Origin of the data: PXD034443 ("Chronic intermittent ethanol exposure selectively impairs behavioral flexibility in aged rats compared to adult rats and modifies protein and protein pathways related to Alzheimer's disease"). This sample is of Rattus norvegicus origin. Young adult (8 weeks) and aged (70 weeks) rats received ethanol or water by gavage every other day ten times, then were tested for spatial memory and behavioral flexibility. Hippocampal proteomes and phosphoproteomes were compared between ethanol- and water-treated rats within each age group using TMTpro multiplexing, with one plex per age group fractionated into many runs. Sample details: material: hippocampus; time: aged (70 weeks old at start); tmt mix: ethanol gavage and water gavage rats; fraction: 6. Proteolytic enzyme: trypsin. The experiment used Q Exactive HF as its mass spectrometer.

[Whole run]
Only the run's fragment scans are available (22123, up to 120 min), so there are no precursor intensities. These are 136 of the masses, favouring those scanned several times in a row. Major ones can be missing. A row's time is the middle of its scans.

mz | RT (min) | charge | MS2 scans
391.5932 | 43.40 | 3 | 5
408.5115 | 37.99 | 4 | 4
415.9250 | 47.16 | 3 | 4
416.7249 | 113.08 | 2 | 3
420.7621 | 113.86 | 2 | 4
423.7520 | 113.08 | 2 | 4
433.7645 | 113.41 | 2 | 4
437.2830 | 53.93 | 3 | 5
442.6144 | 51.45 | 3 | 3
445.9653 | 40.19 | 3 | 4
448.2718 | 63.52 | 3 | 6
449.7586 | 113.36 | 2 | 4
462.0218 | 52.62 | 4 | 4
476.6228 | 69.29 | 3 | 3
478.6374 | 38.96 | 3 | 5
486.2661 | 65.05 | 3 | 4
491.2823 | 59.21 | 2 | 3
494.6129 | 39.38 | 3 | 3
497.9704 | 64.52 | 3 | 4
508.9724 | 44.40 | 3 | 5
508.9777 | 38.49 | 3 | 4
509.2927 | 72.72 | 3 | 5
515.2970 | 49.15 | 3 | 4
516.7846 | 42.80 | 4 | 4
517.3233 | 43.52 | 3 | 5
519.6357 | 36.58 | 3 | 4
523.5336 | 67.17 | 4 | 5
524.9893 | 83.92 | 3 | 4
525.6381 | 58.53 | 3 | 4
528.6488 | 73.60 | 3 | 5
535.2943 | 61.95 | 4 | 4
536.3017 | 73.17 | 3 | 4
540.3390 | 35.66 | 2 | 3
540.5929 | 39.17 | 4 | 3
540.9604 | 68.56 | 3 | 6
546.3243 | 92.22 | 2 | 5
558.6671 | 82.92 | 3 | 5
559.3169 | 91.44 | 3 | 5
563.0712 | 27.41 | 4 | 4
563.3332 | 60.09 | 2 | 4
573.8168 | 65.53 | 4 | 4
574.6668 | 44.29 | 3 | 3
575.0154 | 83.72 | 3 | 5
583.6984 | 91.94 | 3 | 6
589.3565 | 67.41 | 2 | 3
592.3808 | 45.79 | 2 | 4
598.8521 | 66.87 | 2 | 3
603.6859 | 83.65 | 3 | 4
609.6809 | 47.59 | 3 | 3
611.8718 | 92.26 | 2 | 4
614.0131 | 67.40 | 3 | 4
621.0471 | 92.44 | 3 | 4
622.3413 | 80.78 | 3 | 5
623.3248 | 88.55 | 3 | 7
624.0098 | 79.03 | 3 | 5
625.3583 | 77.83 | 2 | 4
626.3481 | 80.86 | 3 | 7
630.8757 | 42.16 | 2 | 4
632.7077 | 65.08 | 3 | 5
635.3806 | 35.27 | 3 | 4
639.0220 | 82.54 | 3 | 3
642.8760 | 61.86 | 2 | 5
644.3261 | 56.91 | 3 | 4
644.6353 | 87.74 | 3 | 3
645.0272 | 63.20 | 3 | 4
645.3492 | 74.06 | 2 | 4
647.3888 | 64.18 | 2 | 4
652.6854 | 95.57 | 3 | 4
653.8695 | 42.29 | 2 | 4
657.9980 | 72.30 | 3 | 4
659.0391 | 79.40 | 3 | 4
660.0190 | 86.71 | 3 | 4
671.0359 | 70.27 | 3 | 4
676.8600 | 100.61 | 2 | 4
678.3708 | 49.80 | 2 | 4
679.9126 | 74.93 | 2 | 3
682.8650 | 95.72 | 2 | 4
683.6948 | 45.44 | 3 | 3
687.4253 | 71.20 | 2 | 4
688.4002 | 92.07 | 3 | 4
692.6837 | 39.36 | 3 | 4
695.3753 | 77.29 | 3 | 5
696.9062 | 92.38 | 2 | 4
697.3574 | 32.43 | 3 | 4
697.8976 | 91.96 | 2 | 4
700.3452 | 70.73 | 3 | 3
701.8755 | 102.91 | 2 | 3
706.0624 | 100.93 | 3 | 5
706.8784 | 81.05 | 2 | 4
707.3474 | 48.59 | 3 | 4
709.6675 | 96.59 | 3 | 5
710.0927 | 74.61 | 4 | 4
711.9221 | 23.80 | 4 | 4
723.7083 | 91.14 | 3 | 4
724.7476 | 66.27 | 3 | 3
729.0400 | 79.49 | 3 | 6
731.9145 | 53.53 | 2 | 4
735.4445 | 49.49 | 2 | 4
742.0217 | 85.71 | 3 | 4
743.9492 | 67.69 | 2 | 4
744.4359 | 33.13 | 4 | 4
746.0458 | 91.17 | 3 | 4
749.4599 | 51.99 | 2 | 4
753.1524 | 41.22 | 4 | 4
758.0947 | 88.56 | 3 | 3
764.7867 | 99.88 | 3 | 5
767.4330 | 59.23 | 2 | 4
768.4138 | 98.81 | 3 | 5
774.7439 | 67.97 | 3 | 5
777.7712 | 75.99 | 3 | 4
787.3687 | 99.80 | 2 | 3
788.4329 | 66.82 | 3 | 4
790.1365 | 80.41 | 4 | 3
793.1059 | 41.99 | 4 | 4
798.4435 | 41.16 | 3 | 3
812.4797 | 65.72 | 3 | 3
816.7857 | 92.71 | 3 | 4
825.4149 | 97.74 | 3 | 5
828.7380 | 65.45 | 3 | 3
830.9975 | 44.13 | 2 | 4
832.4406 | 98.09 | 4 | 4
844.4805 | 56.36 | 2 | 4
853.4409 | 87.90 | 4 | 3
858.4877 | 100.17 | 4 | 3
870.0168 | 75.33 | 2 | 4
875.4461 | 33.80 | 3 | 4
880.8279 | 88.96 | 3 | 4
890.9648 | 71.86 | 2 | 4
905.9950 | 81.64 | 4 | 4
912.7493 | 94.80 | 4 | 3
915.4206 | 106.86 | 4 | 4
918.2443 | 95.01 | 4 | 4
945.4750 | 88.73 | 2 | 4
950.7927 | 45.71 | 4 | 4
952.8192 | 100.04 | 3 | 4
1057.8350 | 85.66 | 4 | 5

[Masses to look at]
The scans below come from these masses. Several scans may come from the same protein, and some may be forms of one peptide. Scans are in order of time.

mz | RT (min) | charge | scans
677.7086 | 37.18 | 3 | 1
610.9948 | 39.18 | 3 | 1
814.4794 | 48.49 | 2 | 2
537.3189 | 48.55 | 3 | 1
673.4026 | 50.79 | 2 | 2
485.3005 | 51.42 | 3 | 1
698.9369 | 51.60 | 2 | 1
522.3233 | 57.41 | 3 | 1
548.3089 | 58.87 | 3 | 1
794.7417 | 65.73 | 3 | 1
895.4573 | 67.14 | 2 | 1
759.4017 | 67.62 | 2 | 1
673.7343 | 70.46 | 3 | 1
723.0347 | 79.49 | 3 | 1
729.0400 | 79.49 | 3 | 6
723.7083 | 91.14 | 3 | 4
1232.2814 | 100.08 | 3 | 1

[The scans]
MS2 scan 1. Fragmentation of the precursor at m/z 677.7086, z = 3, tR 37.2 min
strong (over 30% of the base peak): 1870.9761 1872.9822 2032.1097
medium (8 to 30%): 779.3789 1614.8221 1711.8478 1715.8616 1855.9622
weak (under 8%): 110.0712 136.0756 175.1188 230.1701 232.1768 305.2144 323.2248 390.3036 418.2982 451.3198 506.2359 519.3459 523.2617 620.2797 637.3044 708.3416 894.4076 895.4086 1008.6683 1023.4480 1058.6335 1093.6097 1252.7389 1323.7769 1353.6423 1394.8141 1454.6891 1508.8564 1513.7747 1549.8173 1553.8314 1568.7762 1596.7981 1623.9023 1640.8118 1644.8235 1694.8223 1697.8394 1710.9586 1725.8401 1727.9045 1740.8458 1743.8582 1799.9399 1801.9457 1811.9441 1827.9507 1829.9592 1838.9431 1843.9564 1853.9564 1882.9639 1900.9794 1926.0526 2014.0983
Assignments:
- 175.1188: y1+ +R
- 523.2617: y4+ +NYA
- 637.3044: y5+ +N
- 708.3416: y6+ +A
- 779.3789: y7+ +A
- 894.4076: y8+ +D
- 1023.4480: y9+ +E
- 418.2982: b1+ +[TMTpro]-I
- 519.3459: b2+ +T
- 1008.6683: b4+ +GK[TMTpro]
- 1252.7389: b6+ +ED
- 1323.7769: b7+ +A
- 1394.8141: b8+ +A
- 1508.8564: b9+ +N
- 506.2359: y4-NH3+
- 620.2797: y5-NH3+
- 1596.7981: y12-NH3+
- 390.3036: a1+
- 136.0756: immonium Y
- 305.2144: whole tag
Candidate peptides:
- [TMTpro]-ITGK[TMTpro]EDAANNYAR (99%)
Source protein: Tubulin alpha-1A chain (Tuba1a, P68370) (or a close relative)

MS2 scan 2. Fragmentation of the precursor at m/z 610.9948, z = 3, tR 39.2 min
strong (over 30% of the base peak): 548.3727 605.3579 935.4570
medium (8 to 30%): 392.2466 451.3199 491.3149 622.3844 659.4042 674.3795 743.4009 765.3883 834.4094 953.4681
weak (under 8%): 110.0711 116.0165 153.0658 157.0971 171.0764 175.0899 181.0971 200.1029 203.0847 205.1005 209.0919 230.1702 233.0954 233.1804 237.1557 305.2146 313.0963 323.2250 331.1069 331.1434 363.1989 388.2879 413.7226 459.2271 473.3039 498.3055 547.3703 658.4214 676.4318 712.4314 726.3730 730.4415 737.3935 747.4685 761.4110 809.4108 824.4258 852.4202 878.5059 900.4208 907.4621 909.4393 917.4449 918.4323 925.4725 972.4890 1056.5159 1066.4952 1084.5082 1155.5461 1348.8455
Assignments:
- 451.3199: y1+ +K[TMTpro]
- 548.3727: y2+ +P
- 676.4318: y3+ +Q
- 747.4685: y4+ +A
- 878.5059: y5+ +M
- 392.2466: b1+ +[TMTpro]-S
- 491.3149: b2+ +V
- 605.3579: b3+ +N
- 765.3883: b4+ +C[Carbamidomethyl]
- 852.4202: b5+ +S
- 953.4681: b6+ +T
- 1084.5082: b7+ +M
- 1155.5461: b8+ +A
- 658.4214: y3-H2O+
- 659.4042: y3-NH3+
- 730.4415: y4-NH3+
- 473.3039: b2-H2O+
- 834.4094: b5-H2O+
- 935.4570: b6-H2O+
- 1066.4952: b7-H2O+
- 737.3935: a4+
- 824.4258: a5+
- 925.4725: a6+
- 1056.5159: a7+
- 175.0899: internal-MA-CO
- 200.1029: internal-AQ
- 203.0847: internal-MA
- 205.1005: internal-TM-CO
- 233.0954: internal-TM
- 331.1434: internal-MAQ
- 305.2146: whole tag
Candidate peptides:
- [TMTpro]-SVNC[Carbamidomethyl]STMAQPK[TMTpro] (99%)
Source protein: Septin-7 (Septin7, Q9WVC0)

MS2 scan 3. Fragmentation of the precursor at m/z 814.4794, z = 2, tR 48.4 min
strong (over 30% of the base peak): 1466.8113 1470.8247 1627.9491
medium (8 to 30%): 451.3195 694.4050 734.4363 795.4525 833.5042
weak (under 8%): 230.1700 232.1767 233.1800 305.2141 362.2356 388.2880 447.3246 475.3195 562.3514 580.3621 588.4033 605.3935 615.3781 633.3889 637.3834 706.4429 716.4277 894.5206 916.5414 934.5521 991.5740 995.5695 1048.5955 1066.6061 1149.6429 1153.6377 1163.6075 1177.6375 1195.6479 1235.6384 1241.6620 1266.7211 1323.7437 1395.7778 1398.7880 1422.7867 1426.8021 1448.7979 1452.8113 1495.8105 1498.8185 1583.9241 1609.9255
Assignments:
- 451.3195: y1+ +K[TMTpro]
- 580.3621: y2+ +Q[Deamidated]
- 637.3834: y3+ +G
- 694.4050: y4+ +G
- 795.4525: y5+ +T
- 894.5206: y6+ +V
- 995.5695: y7+ +T
- 1066.6061: y8+ +A
- 1153.6377: y9+ +S
- 1266.7211: y10+ +L
- 362.2356: b1+ +[TMTpro]-G
- 475.3195: b2+ +L
- 562.3514: b3+ +S
- 633.3889: b4+ +A
- 734.4363: b5+ +T
- 833.5042: b6+ +V
- 934.5521: b7+ +T
- 991.5740: b8+ +G
- 1048.5955: b9+ +G
- 1177.6375: b10+ +Q[Deamidated]
- 615.3781: b4-H2O+
- 716.4277: b5-H2O+
- 916.5414: b7-H2O+
- 447.3246: a2+
- 605.3935: a4+
- 706.4429: a5+
- 1149.6429: a10+
- 1627.9491: prec+
- 305.2141: whole tag
Candidate peptides:
- [TMTpro]-GLSATVTGGQ[Deamidated]K[TMTpro] (99%)
Source protein: Myelin proteolipid protein (Plp1, P60203)

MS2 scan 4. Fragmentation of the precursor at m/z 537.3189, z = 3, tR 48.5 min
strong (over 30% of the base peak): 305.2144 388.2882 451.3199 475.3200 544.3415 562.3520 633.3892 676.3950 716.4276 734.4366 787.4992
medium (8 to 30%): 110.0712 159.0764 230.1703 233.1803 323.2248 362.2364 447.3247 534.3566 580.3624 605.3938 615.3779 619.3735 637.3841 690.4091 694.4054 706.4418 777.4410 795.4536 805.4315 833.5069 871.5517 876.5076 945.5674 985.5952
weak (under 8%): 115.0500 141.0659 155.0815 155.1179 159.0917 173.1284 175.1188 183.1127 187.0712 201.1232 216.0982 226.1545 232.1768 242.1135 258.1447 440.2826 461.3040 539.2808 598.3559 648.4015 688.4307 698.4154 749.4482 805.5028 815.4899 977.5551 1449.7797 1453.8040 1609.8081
Relative to scan 3, this peptide measures about 18.01 Da lighter. Shared peaks include that scan's b1+, b2+, b3+, b4+, b5+, b6+ and y1+. Shifted by that mass: scan 3's y3+ to 619.3735, y4+ to 676.3950, y5+ to 777.4410, y6+ to 876.5076, y7+ to 977.5551.
Assignments:
- 451.3199: y1+ +K[TMTpro]
- 619.3735: y3+ +GQ[Ammonia-loss]
- 676.3950: y4+ +G
- 777.4410: y5+ +T
- 876.5076: y6+ +V
- 977.5551: y7+ +T
- 362.2364: b1+ +[TMTpro]-G
- 475.3200: b2+ +L
- 562.3520: b3+ +S
- 633.3892: b4+ +A
- 734.4366: b5+ +T
- 833.5069: b6+ +V
- 544.3415: b3-H2O+
- 615.3779: b4-H2O+
- 716.4276: b5-H2O+
- 815.4899: b6-H2O+
- 447.3247: a2+
- 534.3566: a3+
- 605.3938: a4+
- 706.4418: a5+
- 115.0500: internal-GG
- 141.0659: internal-SA-H2O
- 159.0764: internal-SA
- 173.1284: internal-LS-CO
- 183.1127: internal-LS-H2O
- 201.1232: internal-LS
- 216.0982: internal-TGG
- 258.1447: internal-VTG
- 305.2144: whole tag
Candidate peptides:
- [TMTpro]-GLSATVTGGQ[Ammonia-loss]K[TMTpro] (55%)
- anything else (45%)
Source protein: Myelin proteolipid protein (Plp1, P60203), if the peptide is right

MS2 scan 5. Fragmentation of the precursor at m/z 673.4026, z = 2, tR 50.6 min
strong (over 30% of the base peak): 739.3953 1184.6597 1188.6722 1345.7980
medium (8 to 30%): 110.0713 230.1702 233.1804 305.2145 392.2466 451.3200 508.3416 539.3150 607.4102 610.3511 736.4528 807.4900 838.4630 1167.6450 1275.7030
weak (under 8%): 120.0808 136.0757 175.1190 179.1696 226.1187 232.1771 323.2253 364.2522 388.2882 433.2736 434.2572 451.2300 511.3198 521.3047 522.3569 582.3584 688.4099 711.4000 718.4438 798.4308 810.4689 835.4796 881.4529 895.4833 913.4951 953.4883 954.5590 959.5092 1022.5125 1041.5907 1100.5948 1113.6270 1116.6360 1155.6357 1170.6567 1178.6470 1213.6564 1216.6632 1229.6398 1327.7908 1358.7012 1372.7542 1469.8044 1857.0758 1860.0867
Assignments:
- 451.3200: y1+ +K[TMTpro]
- 508.3416: y2+ +G
- 607.4102: y3+ +V
- 736.4528: y4+ +E
- 807.4900: y5+ +A
- 954.5590: y6+ +F
- 392.2466: b1+ +[TMTpro]-S
- 539.3150: b2+ +F
- 610.3511: b3+ +A
- 739.3953: b4+ +E
- 838.4630: b5+ +V
- 895.4833: b6+ +G
- 718.4438: y4-H2O+
- 521.3047: b2-H2O+
- 364.2522: a1+
- 511.3198: a2+
- 582.3584: a3+
- 711.4000: a4+
- 810.4689: a5+
- 1345.7980: prec+
- 120.0808: immonium F
- 305.2145: whole tag
Candidate peptides:
- [TMTpro]-SFAEVGK[TMTpro] (99%)
Source protein: Electroneutral sodium bicarbonate exchanger 1 (Slc4a8, Q6RVG2)

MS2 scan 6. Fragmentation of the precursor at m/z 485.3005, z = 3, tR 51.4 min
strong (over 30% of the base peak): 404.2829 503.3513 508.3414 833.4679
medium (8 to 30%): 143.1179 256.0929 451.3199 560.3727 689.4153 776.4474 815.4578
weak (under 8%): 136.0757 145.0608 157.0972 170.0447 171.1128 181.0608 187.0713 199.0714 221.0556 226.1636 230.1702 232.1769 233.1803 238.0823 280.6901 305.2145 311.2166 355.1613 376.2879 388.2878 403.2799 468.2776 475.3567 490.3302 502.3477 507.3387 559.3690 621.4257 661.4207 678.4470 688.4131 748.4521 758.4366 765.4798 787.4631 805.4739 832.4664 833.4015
Assignments:
- 451.3199: y1+ +K[TMTpro]
- 226.1636: y1++
- 508.3414: y2+ +G
- 621.4257: y3+ +L
- 311.2166: y3++
- 678.4470: y4+ +G
- 765.4798: y5+ +S
- 404.2829: b1+ +[TMTpro]-V
- 503.3513: b2+ +V
- 560.3727: b3+ +G
- 689.4153: b4+ +E
- 776.4474: b5+ +S
- 833.4679: b6+ +G
- 490.3302: y2-H2O+
- 661.4207: y4-NH3+
- 748.4521: y5-NH3+
- 758.4366: b5-H2O+
- 815.4578: b6-H2O+
- 376.2879: a1+
- 475.3567: a2+
- 805.4739: a6+
- 143.1179: internal-GL-CO
- 145.0608: internal-SG
- 157.0972: internal-VG
- 171.1128: internal-GL
- 187.0713: internal-GE
- 305.2145: whole tag
Candidate peptides:
- [TMTpro]-VVGESGLGK[TMTpro] (99%)
Source protein: Septin-7 (Septin7, Q9WVC0) (or a close relative)

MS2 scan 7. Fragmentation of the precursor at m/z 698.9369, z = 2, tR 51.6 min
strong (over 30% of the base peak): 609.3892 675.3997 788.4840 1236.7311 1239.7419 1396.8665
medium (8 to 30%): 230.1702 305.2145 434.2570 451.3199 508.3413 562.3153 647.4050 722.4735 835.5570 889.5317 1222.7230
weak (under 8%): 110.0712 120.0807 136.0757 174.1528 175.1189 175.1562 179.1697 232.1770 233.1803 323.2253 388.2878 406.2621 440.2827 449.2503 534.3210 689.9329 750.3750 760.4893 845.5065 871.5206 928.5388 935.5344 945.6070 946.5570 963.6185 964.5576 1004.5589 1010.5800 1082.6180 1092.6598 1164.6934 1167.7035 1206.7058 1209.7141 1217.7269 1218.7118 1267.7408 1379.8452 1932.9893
Assignments:
- 451.3199: y1+ +K[TMTpro]
- 508.3413: y2+ +G
- 609.3892: y3+ +T
- 722.4735: y4+ +I
- 835.5570: y5+ +L
- 963.6185: y6+ +Q
- 434.2570: b1+ +[TMTpro]-E
- 562.3153: b2+ +Q
- 675.3997: b3+ +L
- 788.4840: b4+ +I
- 889.5317: b5+ +T
- 946.5570: b6+ +G
- 945.6070: y6-H2O+
- 871.5206: b5-H2O+
- 928.5388: b6-H2O+
- 406.2621: a1+
- 534.3210: a2+
- 647.4050: a3+
- 760.4893: a4+
- 689.9329: prec-H2O++
- 1396.8665: prec+
- 305.2145: whole tag
Candidate peptides:
- [TMTpro]-EQLITGK[TMTpro] (99%)
Source protein: Tubulin alpha-1A chain (Tuba1a, P68370) (or a close relative)

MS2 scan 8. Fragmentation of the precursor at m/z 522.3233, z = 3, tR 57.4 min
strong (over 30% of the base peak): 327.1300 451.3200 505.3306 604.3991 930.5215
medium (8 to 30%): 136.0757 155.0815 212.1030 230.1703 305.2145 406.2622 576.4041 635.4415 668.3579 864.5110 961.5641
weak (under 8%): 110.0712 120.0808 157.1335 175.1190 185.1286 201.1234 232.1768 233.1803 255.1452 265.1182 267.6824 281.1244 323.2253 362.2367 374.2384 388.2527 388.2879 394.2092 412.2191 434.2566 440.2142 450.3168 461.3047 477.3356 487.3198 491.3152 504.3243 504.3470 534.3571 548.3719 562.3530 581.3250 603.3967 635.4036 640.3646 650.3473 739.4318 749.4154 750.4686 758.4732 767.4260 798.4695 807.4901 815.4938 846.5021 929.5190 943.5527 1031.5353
Assignments:
- 451.3200: y1+ +K[TMTpro]
- 635.4415: y3+ +LA
- 750.4686: y4+ +D
- 807.4901: y5+ +G
- 864.5110: y6+ +G
- 961.5641: y7+ +P
- 406.2622: b1+ +[TMTpro]-T
- 505.3306: b2+ +V
- 604.3991: b3+ +V
- 758.4732: b5+ +PG
- 815.4938: b6+ +G
- 930.5215: b7+ +D
- 504.3470: y2-H2O+
- 846.5021: y6-H2O+
- 943.5527: y7-H2O+
- 487.3198: b2-H2O+
- 477.3356: a2+
- 576.4041: a3+
- 155.0815: internal-PG
- 157.1335: internal-LA-CO
- 185.1286: internal-LA
- 212.1030: internal-PGG
- 327.1300: internal-PGGD
- 440.2142: internal-PGGDL
- 305.2145: whole tag
Candidate peptides:
- [TMTpro]-TVVPGGDLAK[TMTpro] (99%)
Source protein: Tubulin alpha-1A chain (Tuba1a, P68370) (or a close relative)

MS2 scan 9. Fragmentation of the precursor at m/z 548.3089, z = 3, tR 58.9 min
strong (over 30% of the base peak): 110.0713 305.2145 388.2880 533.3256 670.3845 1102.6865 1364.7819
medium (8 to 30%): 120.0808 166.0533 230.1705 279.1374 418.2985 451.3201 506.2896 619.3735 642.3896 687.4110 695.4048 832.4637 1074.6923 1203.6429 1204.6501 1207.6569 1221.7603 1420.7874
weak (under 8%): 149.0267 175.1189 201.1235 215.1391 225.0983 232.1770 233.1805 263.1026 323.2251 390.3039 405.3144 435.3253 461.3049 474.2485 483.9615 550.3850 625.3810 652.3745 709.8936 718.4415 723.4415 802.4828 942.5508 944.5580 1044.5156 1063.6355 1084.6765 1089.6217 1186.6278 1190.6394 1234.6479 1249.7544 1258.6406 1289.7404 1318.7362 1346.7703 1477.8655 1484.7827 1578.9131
Assignments:
- 166.0533: y1+ +M[Oxidation]
- 279.1374: y2+ +L
- 418.2985: b1+ +[TMTpro]-L
- 533.3256: b2+ +D
- 670.3845: b3+ +H
- 1102.6865: b4+ +K[TMTpro]
- 1249.7544: b5+ +F
- 625.3810: b5++
- 1364.7819: b6+ +D
- 1477.8655: b7+ +L
- 215.1391: y2-CH4SO+
- 652.3745: b3-H2O+
- 1084.6765: b4-H2O+
- 1346.7703: b6-H2O+
- 390.3039: a1+
- 642.3896: a3+
- 1074.6923: a4+
- 1221.7603: a5+
- 263.1026: internal-FD
- 695.4048: internal-K[TMTpro]FD
- 832.4637: internal-DHK[TMTpro]F
- 110.0713: immonium H
- 120.0808: immonium F
- 305.2145: whole tag
Candidate peptides:
- [TMTpro]-LDHK[TMTpro]FDLM[Oxidation] (99%)
Source protein: Tubulin alpha-1A chain (Tuba1a, P68370) (or a close relative)

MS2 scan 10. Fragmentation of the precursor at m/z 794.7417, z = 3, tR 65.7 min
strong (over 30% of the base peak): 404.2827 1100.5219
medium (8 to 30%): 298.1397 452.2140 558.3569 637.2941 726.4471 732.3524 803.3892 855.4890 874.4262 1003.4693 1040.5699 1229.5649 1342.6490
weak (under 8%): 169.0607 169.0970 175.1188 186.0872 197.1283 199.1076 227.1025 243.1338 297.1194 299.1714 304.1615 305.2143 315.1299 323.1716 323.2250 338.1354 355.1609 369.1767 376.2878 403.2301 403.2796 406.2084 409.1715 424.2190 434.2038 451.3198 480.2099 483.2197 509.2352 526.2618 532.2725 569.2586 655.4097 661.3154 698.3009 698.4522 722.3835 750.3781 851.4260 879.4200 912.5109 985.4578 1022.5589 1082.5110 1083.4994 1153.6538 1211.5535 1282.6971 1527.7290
Assignments:
- 175.1188: y1+ +R
- 304.1615: y2+ +E
- 403.2301: y3+ +V
- 532.2725: y4+ +E
- 661.3154: y5+ +E
- 732.3524: y6+ +A
- 803.3892: y7+ +A
- 874.4262: y8+ +A
- 1003.4693: y9+ +E
- 1100.5219: y10+ +P
- 1229.5649: y11+ +E
- 1342.6490: y12+ +L
- 1527.7290: y14+ +GQ
- 404.2827: b1+ +[TMTpro]-V
- 558.3569: b3+ +PG
- 655.4097: b4+ +P
- 726.4471: b5+ +A
- 855.4890: b6+ +E
- 912.5109: b7+ +G
- 1040.5699: b8+ +Q
- 1153.6538: b9+ +L
- 1282.6971: b10+ +E
- 985.4578: y9-H2O+
- 1082.5110: y10-H2O+
- 1083.4994: y10-NH3+
- 1211.5535: y11-H2O+
- 1022.5589: b8-H2O+
- 376.2878: a1+
- 698.4522: a5+
- 169.0970: internal-PA
- 186.0872: internal-GQ
- 199.1076: internal-EP-CO
- 227.1025: internal-EP
- 243.1338: internal-LE
- 297.1194: internal-EGQ-H2O
- 298.1397: internal-PAE
- 299.1714: internal-GQL
- 315.1299: internal-EGQ
- 323.1716: internal-PGPA
- 355.1609: internal-GPAE
- 369.1767: internal-PEAA
- 452.2140: internal-PGPAE
- 483.2197: internal-PAEGQ
- 509.2352: internal-PGPAEG
- 569.2586: internal-PEAAAE
- 305.2143: whole tag
Candidate peptides:
- [TMTpro]-VPGPAEGQLEPEAAAEEVER (99%)
Source protein: Transmembrane protein 132A (Tmem132a, Q80WF4)

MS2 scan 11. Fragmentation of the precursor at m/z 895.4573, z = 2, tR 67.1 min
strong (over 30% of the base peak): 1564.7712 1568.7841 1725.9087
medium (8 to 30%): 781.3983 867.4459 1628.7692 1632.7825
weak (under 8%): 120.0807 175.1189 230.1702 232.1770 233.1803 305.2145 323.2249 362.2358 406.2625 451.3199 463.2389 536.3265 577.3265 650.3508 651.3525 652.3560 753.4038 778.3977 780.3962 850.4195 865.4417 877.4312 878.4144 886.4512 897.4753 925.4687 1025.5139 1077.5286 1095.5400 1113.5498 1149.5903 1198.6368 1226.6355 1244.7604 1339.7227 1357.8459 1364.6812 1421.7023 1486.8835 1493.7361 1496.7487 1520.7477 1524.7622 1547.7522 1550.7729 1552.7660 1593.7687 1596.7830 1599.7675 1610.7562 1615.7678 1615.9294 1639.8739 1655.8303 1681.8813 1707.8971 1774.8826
Assignments:
- 175.1189: y1+ +R
- 865.4417: y7+
- 362.2358: b1+ +[TMTpro]-G
- 577.3265: b4+ +GGT
- 778.3977: b7+ +GSG
- 925.4687: b8+ +F
- 1113.5498: b10+ +TS
- 1226.6355: b11+ +L
- 1339.7227: b12+ +L
- 1149.5903: y11-CH4SO+
- 1364.6812: y14-CH4SO+
- 1095.5400: b10-H2O+
- 897.4753: a8+
- 1198.6368: a11+
- 886.4512: prec-H2O++
- 120.0807: immonium F
- 305.2145: whole tag
Candidate peptides:
- [TMTpro]-GGGTGSGFTSLLM[Oxidation]ER (90%)
Source protein: Tubulin alpha-1A chain (Tuba1a, P68370) (or a close relative)

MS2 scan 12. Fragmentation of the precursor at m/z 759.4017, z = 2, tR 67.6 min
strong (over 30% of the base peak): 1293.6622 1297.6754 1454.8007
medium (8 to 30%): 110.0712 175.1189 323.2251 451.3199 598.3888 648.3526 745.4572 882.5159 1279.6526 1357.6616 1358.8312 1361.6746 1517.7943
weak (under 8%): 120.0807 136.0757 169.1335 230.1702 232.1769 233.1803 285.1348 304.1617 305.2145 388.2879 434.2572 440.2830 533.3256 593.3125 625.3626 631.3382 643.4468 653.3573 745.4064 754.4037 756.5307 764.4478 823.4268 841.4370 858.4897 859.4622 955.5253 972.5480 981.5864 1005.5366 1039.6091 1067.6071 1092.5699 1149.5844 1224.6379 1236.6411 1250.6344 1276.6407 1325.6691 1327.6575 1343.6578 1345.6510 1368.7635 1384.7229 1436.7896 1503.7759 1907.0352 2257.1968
Relative to scan 11, this peptide measures about 272.11 Da lighter. Shared peaks include that scan's y1+. Moved by the same mass: scan 11's b8+ to 653.3573 (b4+ here), b10+ to 841.4370 (b6+ here), b12+ to 1067.6071 (b8+ here).
Assignments:
- 175.1189: y1+ +R
- 304.1617: y2+ +E
- 653.3573: b4+
- 754.4037: b5+ +T
- 841.4370: b6+ +S
- 1067.6071: b8+ +LL
- 1005.5366: y9-CH4SO+
- 1092.5699: y10-CH4SO+
- 823.4268: b6-H2O+
- 1325.6691: b10-H2O+
- 625.3626: a4+
- 1039.6091: a8+
- 1517.7943: prec+
- 120.0807: immonium F
- 305.2145: whole tag
Candidate peptides:
- [TMTpro]-GSGFTSLLM[Oxidation]ER (85%)
- anything else (15%)
Source protein: Tubulin alpha-1A chain (Tuba1a, P68370) (or a close relative)

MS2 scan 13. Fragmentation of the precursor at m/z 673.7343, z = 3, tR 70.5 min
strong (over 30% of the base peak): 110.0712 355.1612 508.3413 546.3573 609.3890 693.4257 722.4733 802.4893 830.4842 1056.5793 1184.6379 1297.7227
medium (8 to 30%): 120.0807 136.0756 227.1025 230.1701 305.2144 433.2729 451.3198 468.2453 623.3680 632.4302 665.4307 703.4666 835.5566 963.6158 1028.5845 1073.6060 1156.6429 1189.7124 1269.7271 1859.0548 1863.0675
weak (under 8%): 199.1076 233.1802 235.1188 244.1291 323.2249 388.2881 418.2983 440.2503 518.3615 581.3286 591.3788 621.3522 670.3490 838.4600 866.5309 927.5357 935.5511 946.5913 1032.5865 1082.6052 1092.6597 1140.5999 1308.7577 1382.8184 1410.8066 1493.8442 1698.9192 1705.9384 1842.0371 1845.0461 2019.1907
Against scan 7, the neutral mass is about 622.32 Da heavier. The peaks in common include scan 7's y1+, y2+, y3+, y4+, y5+ and y6+. Shifted by that mass: that scan's b1+ to 1056.5793 (b6+ here), b2+ to 1184.6379 (b7+ here), b3+ to 1297.7227 (b8+ here), b4+ to 1410.8066 (b9+ here).
Assignments:
- 451.3198: y1+ +K[TMTpro]
- 508.3413: y2+ +G
- 609.3890: y3+ +T
- 722.4733: y4+ +I
- 835.5566: y5+ +L
- 963.6158: y6+ +Q
- 1092.6597: y7+ +E
- 1189.7124: y8+ +P
- 433.2729: b1+ +[TMTpro]-Q
- 546.3573: b2+ +L
- 693.4257: b3+ +F
- 830.4842: b4+ +H
- 927.5357: b5+ +P
- 1056.5793: b6+ +E
- 1184.6379: b7+ +Q
- 1297.7227: b8+ +L
- 1410.8066: b9+ +I
- 591.3788: y3-H2O+
- 946.5913: y6-NH3+
- 1308.7577: y9-H2O+
- 1493.8442: b10-H2O+
- 518.3615: a2+
- 665.4307: a3+
- 802.4893: a4+
- 1028.5845: a6+
- 1156.6429: a7+
- 1269.7271: a8+
- 1382.8184: a9+
- 2019.1907: prec+
- 199.1076: internal-PE-CO
- 227.1025: internal-PE
- 235.1188: internal-HP
- 355.1612: internal-PEQ
- 468.2453: internal-PEQL
- 581.3286: internal-PEQLI
- 110.0712: immonium H
- 120.0807: immonium F
- 305.2144: whole tag
Candidate peptides:
- [TMTpro]-QLFHPEQLITGK[TMTpro] (99%)
Source protein: Tubulin alpha-1A chain (Tuba1a, P68370) (or a close relative)

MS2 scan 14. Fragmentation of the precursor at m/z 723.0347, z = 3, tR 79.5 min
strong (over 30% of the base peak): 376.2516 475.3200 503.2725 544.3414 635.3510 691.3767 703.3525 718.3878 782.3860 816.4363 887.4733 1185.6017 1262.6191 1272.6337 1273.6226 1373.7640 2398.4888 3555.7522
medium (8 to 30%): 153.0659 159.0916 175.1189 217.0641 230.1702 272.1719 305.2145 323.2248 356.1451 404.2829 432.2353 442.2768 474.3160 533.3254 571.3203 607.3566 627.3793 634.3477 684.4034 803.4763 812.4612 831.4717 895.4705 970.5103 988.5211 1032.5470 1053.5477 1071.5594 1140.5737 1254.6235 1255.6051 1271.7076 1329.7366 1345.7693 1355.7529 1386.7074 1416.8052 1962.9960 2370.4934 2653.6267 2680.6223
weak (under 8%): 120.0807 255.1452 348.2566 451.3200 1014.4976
Assignments: none
Candidate peptides: unknown

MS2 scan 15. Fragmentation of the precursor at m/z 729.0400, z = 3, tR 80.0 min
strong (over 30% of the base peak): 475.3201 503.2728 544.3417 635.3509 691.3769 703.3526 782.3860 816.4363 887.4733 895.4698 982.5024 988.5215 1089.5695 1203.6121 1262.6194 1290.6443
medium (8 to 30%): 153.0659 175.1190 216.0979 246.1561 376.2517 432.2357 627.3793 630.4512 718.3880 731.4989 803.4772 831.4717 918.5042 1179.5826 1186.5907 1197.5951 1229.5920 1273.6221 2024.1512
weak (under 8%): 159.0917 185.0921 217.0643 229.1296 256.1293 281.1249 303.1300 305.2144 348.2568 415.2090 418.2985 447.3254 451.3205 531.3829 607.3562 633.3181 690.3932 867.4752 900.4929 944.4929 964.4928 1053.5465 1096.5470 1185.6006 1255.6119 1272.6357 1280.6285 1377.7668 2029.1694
Assignments:
- 175.1190: y1+ +R
- 246.1561: y2+ +A
- 432.2357: y3+ +W
- 503.2728: y4+ +A
- 703.3526: y6+ +AE
- 816.4363: y7+ +I
- 887.4733: y8+ +A
- 988.5215: y9+ +T
- 1089.5695: y10+ +T
- 1203.6121: y11+ +N
- 1290.6443: y12+ +S
- 376.2517: b1+ +[TMTpro]-A
- 475.3201: b2+ +V
- 635.3509: b3+ +C[Carbamidomethyl]
- 782.3860: b4+ +M[Oxidation]
- 895.4698: b5+ +L
- 982.5024: b6+ +S
- 1096.5470: b7+ +N
- 1197.5951: b8+ +T
- 229.1296: y2-NH3+
- 415.2090: y3-NH3+
- 1185.6006: y11-H2O+
- 1186.5907: y11-NH3+
- 1272.6357: y12-H2O+
- 1273.6221: y12-NH3+
- 718.3880: b4-CH4SO+
- 831.4717: b5-CH4SO+
- 918.5042: b6-CH4SO+
- 964.4928: b6-H2O+
- 1179.5826: b8-H2O+
- 1280.6285: b9-H2O+
- 348.2568: a1+
- 447.3254: a2+
- 607.3562: a3+
- 867.4752: a5+
- 216.0979: internal-NT
- 303.1300: internal-SNT
- 159.0917: immonium W
- 305.2144: whole tag
Candidate peptides:
- [TMTpro]-AVC[Carbamidomethyl]M[Oxidation]LSNTTAIAEAWAR (99%)
Source protein: Tubulin alpha-1A chain (Tuba1a, P68370) (or a close relative)

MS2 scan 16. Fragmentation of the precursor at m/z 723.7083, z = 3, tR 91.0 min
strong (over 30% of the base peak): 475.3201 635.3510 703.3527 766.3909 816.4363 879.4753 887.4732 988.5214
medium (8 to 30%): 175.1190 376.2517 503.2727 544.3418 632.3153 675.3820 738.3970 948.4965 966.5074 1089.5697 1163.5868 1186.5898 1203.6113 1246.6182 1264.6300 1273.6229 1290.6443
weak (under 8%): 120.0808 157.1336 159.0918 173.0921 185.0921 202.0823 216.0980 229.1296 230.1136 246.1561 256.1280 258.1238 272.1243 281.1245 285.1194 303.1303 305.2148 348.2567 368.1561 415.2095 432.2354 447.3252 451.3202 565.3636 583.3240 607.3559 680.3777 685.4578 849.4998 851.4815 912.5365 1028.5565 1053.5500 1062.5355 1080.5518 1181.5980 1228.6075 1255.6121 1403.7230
Compared with scan 15, this peptide measures about 16.00 Da lighter. The peaks in common include that scan's y4+, y6+, y7+, y8+, y9+, y10+, y11+ and y12+. Shifted by that mass: that scan's b4+ to 766.3909, b5+ to 879.4753, b6+ to 966.5074, b7+ to 1080.5518, b8+ to 1181.5980.
Assignments:
- 175.1190: y1+ +R
- 246.1561: y2+ +A
- 432.2354: y3+ +W
- 503.2727: y4+ +A
- 632.3153: y5+ +E
- 703.3527: y6+ +A
- 816.4363: y7+ +I
- 887.4732: y8+ +A
- 988.5214: y9+ +T
- 1089.5697: y10+ +T
- 1203.6113: y11+ +N
- 1290.6443: y12+ +S
- 1403.7230: y13+ +L
- 376.2517: b1+ +[TMTpro]-A
- 475.3201: b2+ +V
- 635.3510: b3+ +C[Carbamidomethyl]
- 766.3909: b4+ +M
- 879.4753: b5+ +L
- 966.5074: b6+ +S
- 1080.5518: b7+ +N
- 1181.5980: b8+ +T
- 229.1296: y2-NH3+
- 415.2095: y3-NH3+
- 1186.5898: y11-NH3+
- 1273.6229: y12-NH3+
- 948.4965: b6-H2O+
- 1062.5355: b7-H2O+
- 1163.5868: b8-H2O+
- 1264.6300: b9-H2O+
- 348.2567: a1+
- 447.3252: a2+
- 607.3559: a3+
- 738.3970: a4+
- 851.4815: a5+
- 173.0921: internal-TA
- 202.0823: internal-SN
- 216.0980: internal-NT
- 258.1238: internal-AW
- 272.1243: internal-AEA
- 285.1194: internal-SNT-H2O
- 303.1303: internal-SNT
- 159.0918: immonium W
- 305.2148: whole tag
Candidate peptides:
- [TMTpro]-AVC[Carbamidomethyl]MLSNTTAIAEAWAR (99%)
Source protein: Tubulin alpha-1A chain (Tuba1a, P68370) (or a close relative)

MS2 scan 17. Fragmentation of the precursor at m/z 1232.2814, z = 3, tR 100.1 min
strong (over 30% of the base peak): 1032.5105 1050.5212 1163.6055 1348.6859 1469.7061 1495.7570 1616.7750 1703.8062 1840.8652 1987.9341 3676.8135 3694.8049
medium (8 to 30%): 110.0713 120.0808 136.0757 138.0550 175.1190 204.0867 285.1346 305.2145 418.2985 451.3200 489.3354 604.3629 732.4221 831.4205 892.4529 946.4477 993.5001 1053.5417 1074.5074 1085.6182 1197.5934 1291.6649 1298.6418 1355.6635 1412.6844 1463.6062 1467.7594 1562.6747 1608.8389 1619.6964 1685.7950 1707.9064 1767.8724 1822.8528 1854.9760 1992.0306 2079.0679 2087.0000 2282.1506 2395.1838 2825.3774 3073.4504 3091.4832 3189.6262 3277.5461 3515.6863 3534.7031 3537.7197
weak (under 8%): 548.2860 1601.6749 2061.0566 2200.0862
Assignments:
- 175.1190: y1+ +R
- 548.2860: y4+ +LME
- 1053.5417: y9+
- 1197.5934: y11+ +GS
- 1298.6418: y12+ +T
- 1355.6635: y13+ +G
- 1412.6844: y14+ +G
- 1469.7061: y15+ +G
- 1616.7750: y16+ +F
- 1703.8062: y17+ +S
- 1840.8652: y18+ +H
- 1987.9341: y19+ +F
- 2087.0000: y20+ +V
- 2200.0862: y21+ +L
- 3091.4832: y29+
- 3277.5461: y31+ +AD
- 418.2985: b1+ +[TMTpro]-L
- 489.3354: b2+ +A
- 604.3629: b3+ +D
- 732.4221: b4+ +Q
- 892.4529: b5+ +C[Carbamidomethyl]
- 993.5001: b6+ +T
- 1050.5212: b7+ +G
- 1163.6055: b8+ +L
- 1291.6649: b9+ +Q
- 1348.6859: b10+ +G
- 1495.7570: b11+ +F
- 1608.8389: b12+ +L
- 1707.9064: b13+ +V
- 1854.9760: b14+ +F
- 1992.0306: b15+ +H
- 2079.0679: b16+ +S
- 1685.7950: y17-H2O+
- 1822.8528: y18-H2O+
- 3073.4504: y29-H2O+
- 1032.5105: b7-H2O+
- 2061.0566: b16-H2O+
- 1467.7594: a11+
- 285.1346: internal-FH
- 110.0713: immonium H
- 120.0808: immonium F
- 305.2145: whole tag
Candidate peptides:
- [TMTpro]-LADQC[Carbamidomethyl]TGLQGFLVFHSFGGGTGSGFTSLLMER (99%)
Source protein: Tubulin alpha-1A chain (Tuba1a, P68370) (or a close relative)

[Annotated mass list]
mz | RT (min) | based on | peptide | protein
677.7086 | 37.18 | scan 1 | [TMTpro]-ITGK[TMTpro]EDAANNYAR | Tuba1a (or a close relative)
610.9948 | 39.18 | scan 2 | [TMTpro]-SVNC[Carbamidomethyl]STMAQPK[TMTpro] | Septin7
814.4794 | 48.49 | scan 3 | [TMTpro]-GLSATVTGGQ[Deamidated]K[TMTpro] | Plp1
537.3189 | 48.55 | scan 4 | [TMTpro]-GLSATVTGGQ[Ammonia-loss]K[TMTpro] (uncertain) | Plp1, if the peptide is right
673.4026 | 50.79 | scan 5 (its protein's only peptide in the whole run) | [TMTpro]-SFAEVGK[TMTpro] | Slc4a8 (rests on one peptide)
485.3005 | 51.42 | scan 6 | [TMTpro]-VVGESGLGK[TMTpro] | Septin7 (or a close relative)
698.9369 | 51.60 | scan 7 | [TMTpro]-EQLITGK[TMTpro] | Tuba1a (or a close relative)
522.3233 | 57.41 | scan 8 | [TMTpro]-TVVPGGDLAK[TMTpro] | Tuba1a (or a close relative)
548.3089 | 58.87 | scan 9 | [TMTpro]-LDHK[TMTpro]FDLM[Oxidation] | Tuba1a (or a close relative)
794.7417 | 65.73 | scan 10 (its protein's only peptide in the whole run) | [TMTpro]-VPGPAEGQLEPEAAAEEVER | Tmem132a (rests on one peptide)
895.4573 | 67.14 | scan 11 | [TMTpro]-GGGTGSGFTSLLM[Oxidation]ER | Tuba1a (or a close relative)
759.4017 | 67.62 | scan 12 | [TMTpro]-GSGFTSLLM[Oxidation]ER | Tuba1a (or a close relative)
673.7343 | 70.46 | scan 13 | [TMTpro]-QLFHPEQLITGK[TMTpro] | Tuba1a (or a close relative)
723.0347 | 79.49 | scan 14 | unknown | -
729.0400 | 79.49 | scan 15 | [TMTpro]-AVC[Carbamidomethyl]M[Oxidation]LSNTTAIAEAWAR | Tuba1a (or a close relative)
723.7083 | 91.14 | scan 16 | [TMTpro]-AVC[Carbamidomethyl]MLSNTTAIAEAWAR | Tuba1a (or a close relative)
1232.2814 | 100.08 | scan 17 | [TMTpro]-LADQC[Carbamidomethyl]TGLQGFLVFHSFGGGTGSGFTSLLMER | Tuba1a (or a close relative)

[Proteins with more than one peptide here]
- Scans 1, 7, 8, 9, 11, 12, 13, 15, 16 and 17: 9 peptides of Tubulin alpha-1A chain (Tuba1a, P68370). These scans cover residues 85-105, 125-156, 361-370 and 374-398 of its 451 residues. Each could also come from a close relative.
- Scans 2 and 6: 2 peptides of Septin-7 (Septin7, Q9WVC0). These scans cover residues 14-24 and 54-62 of its 436 residues. 1 of the peptides could also come from a close relative.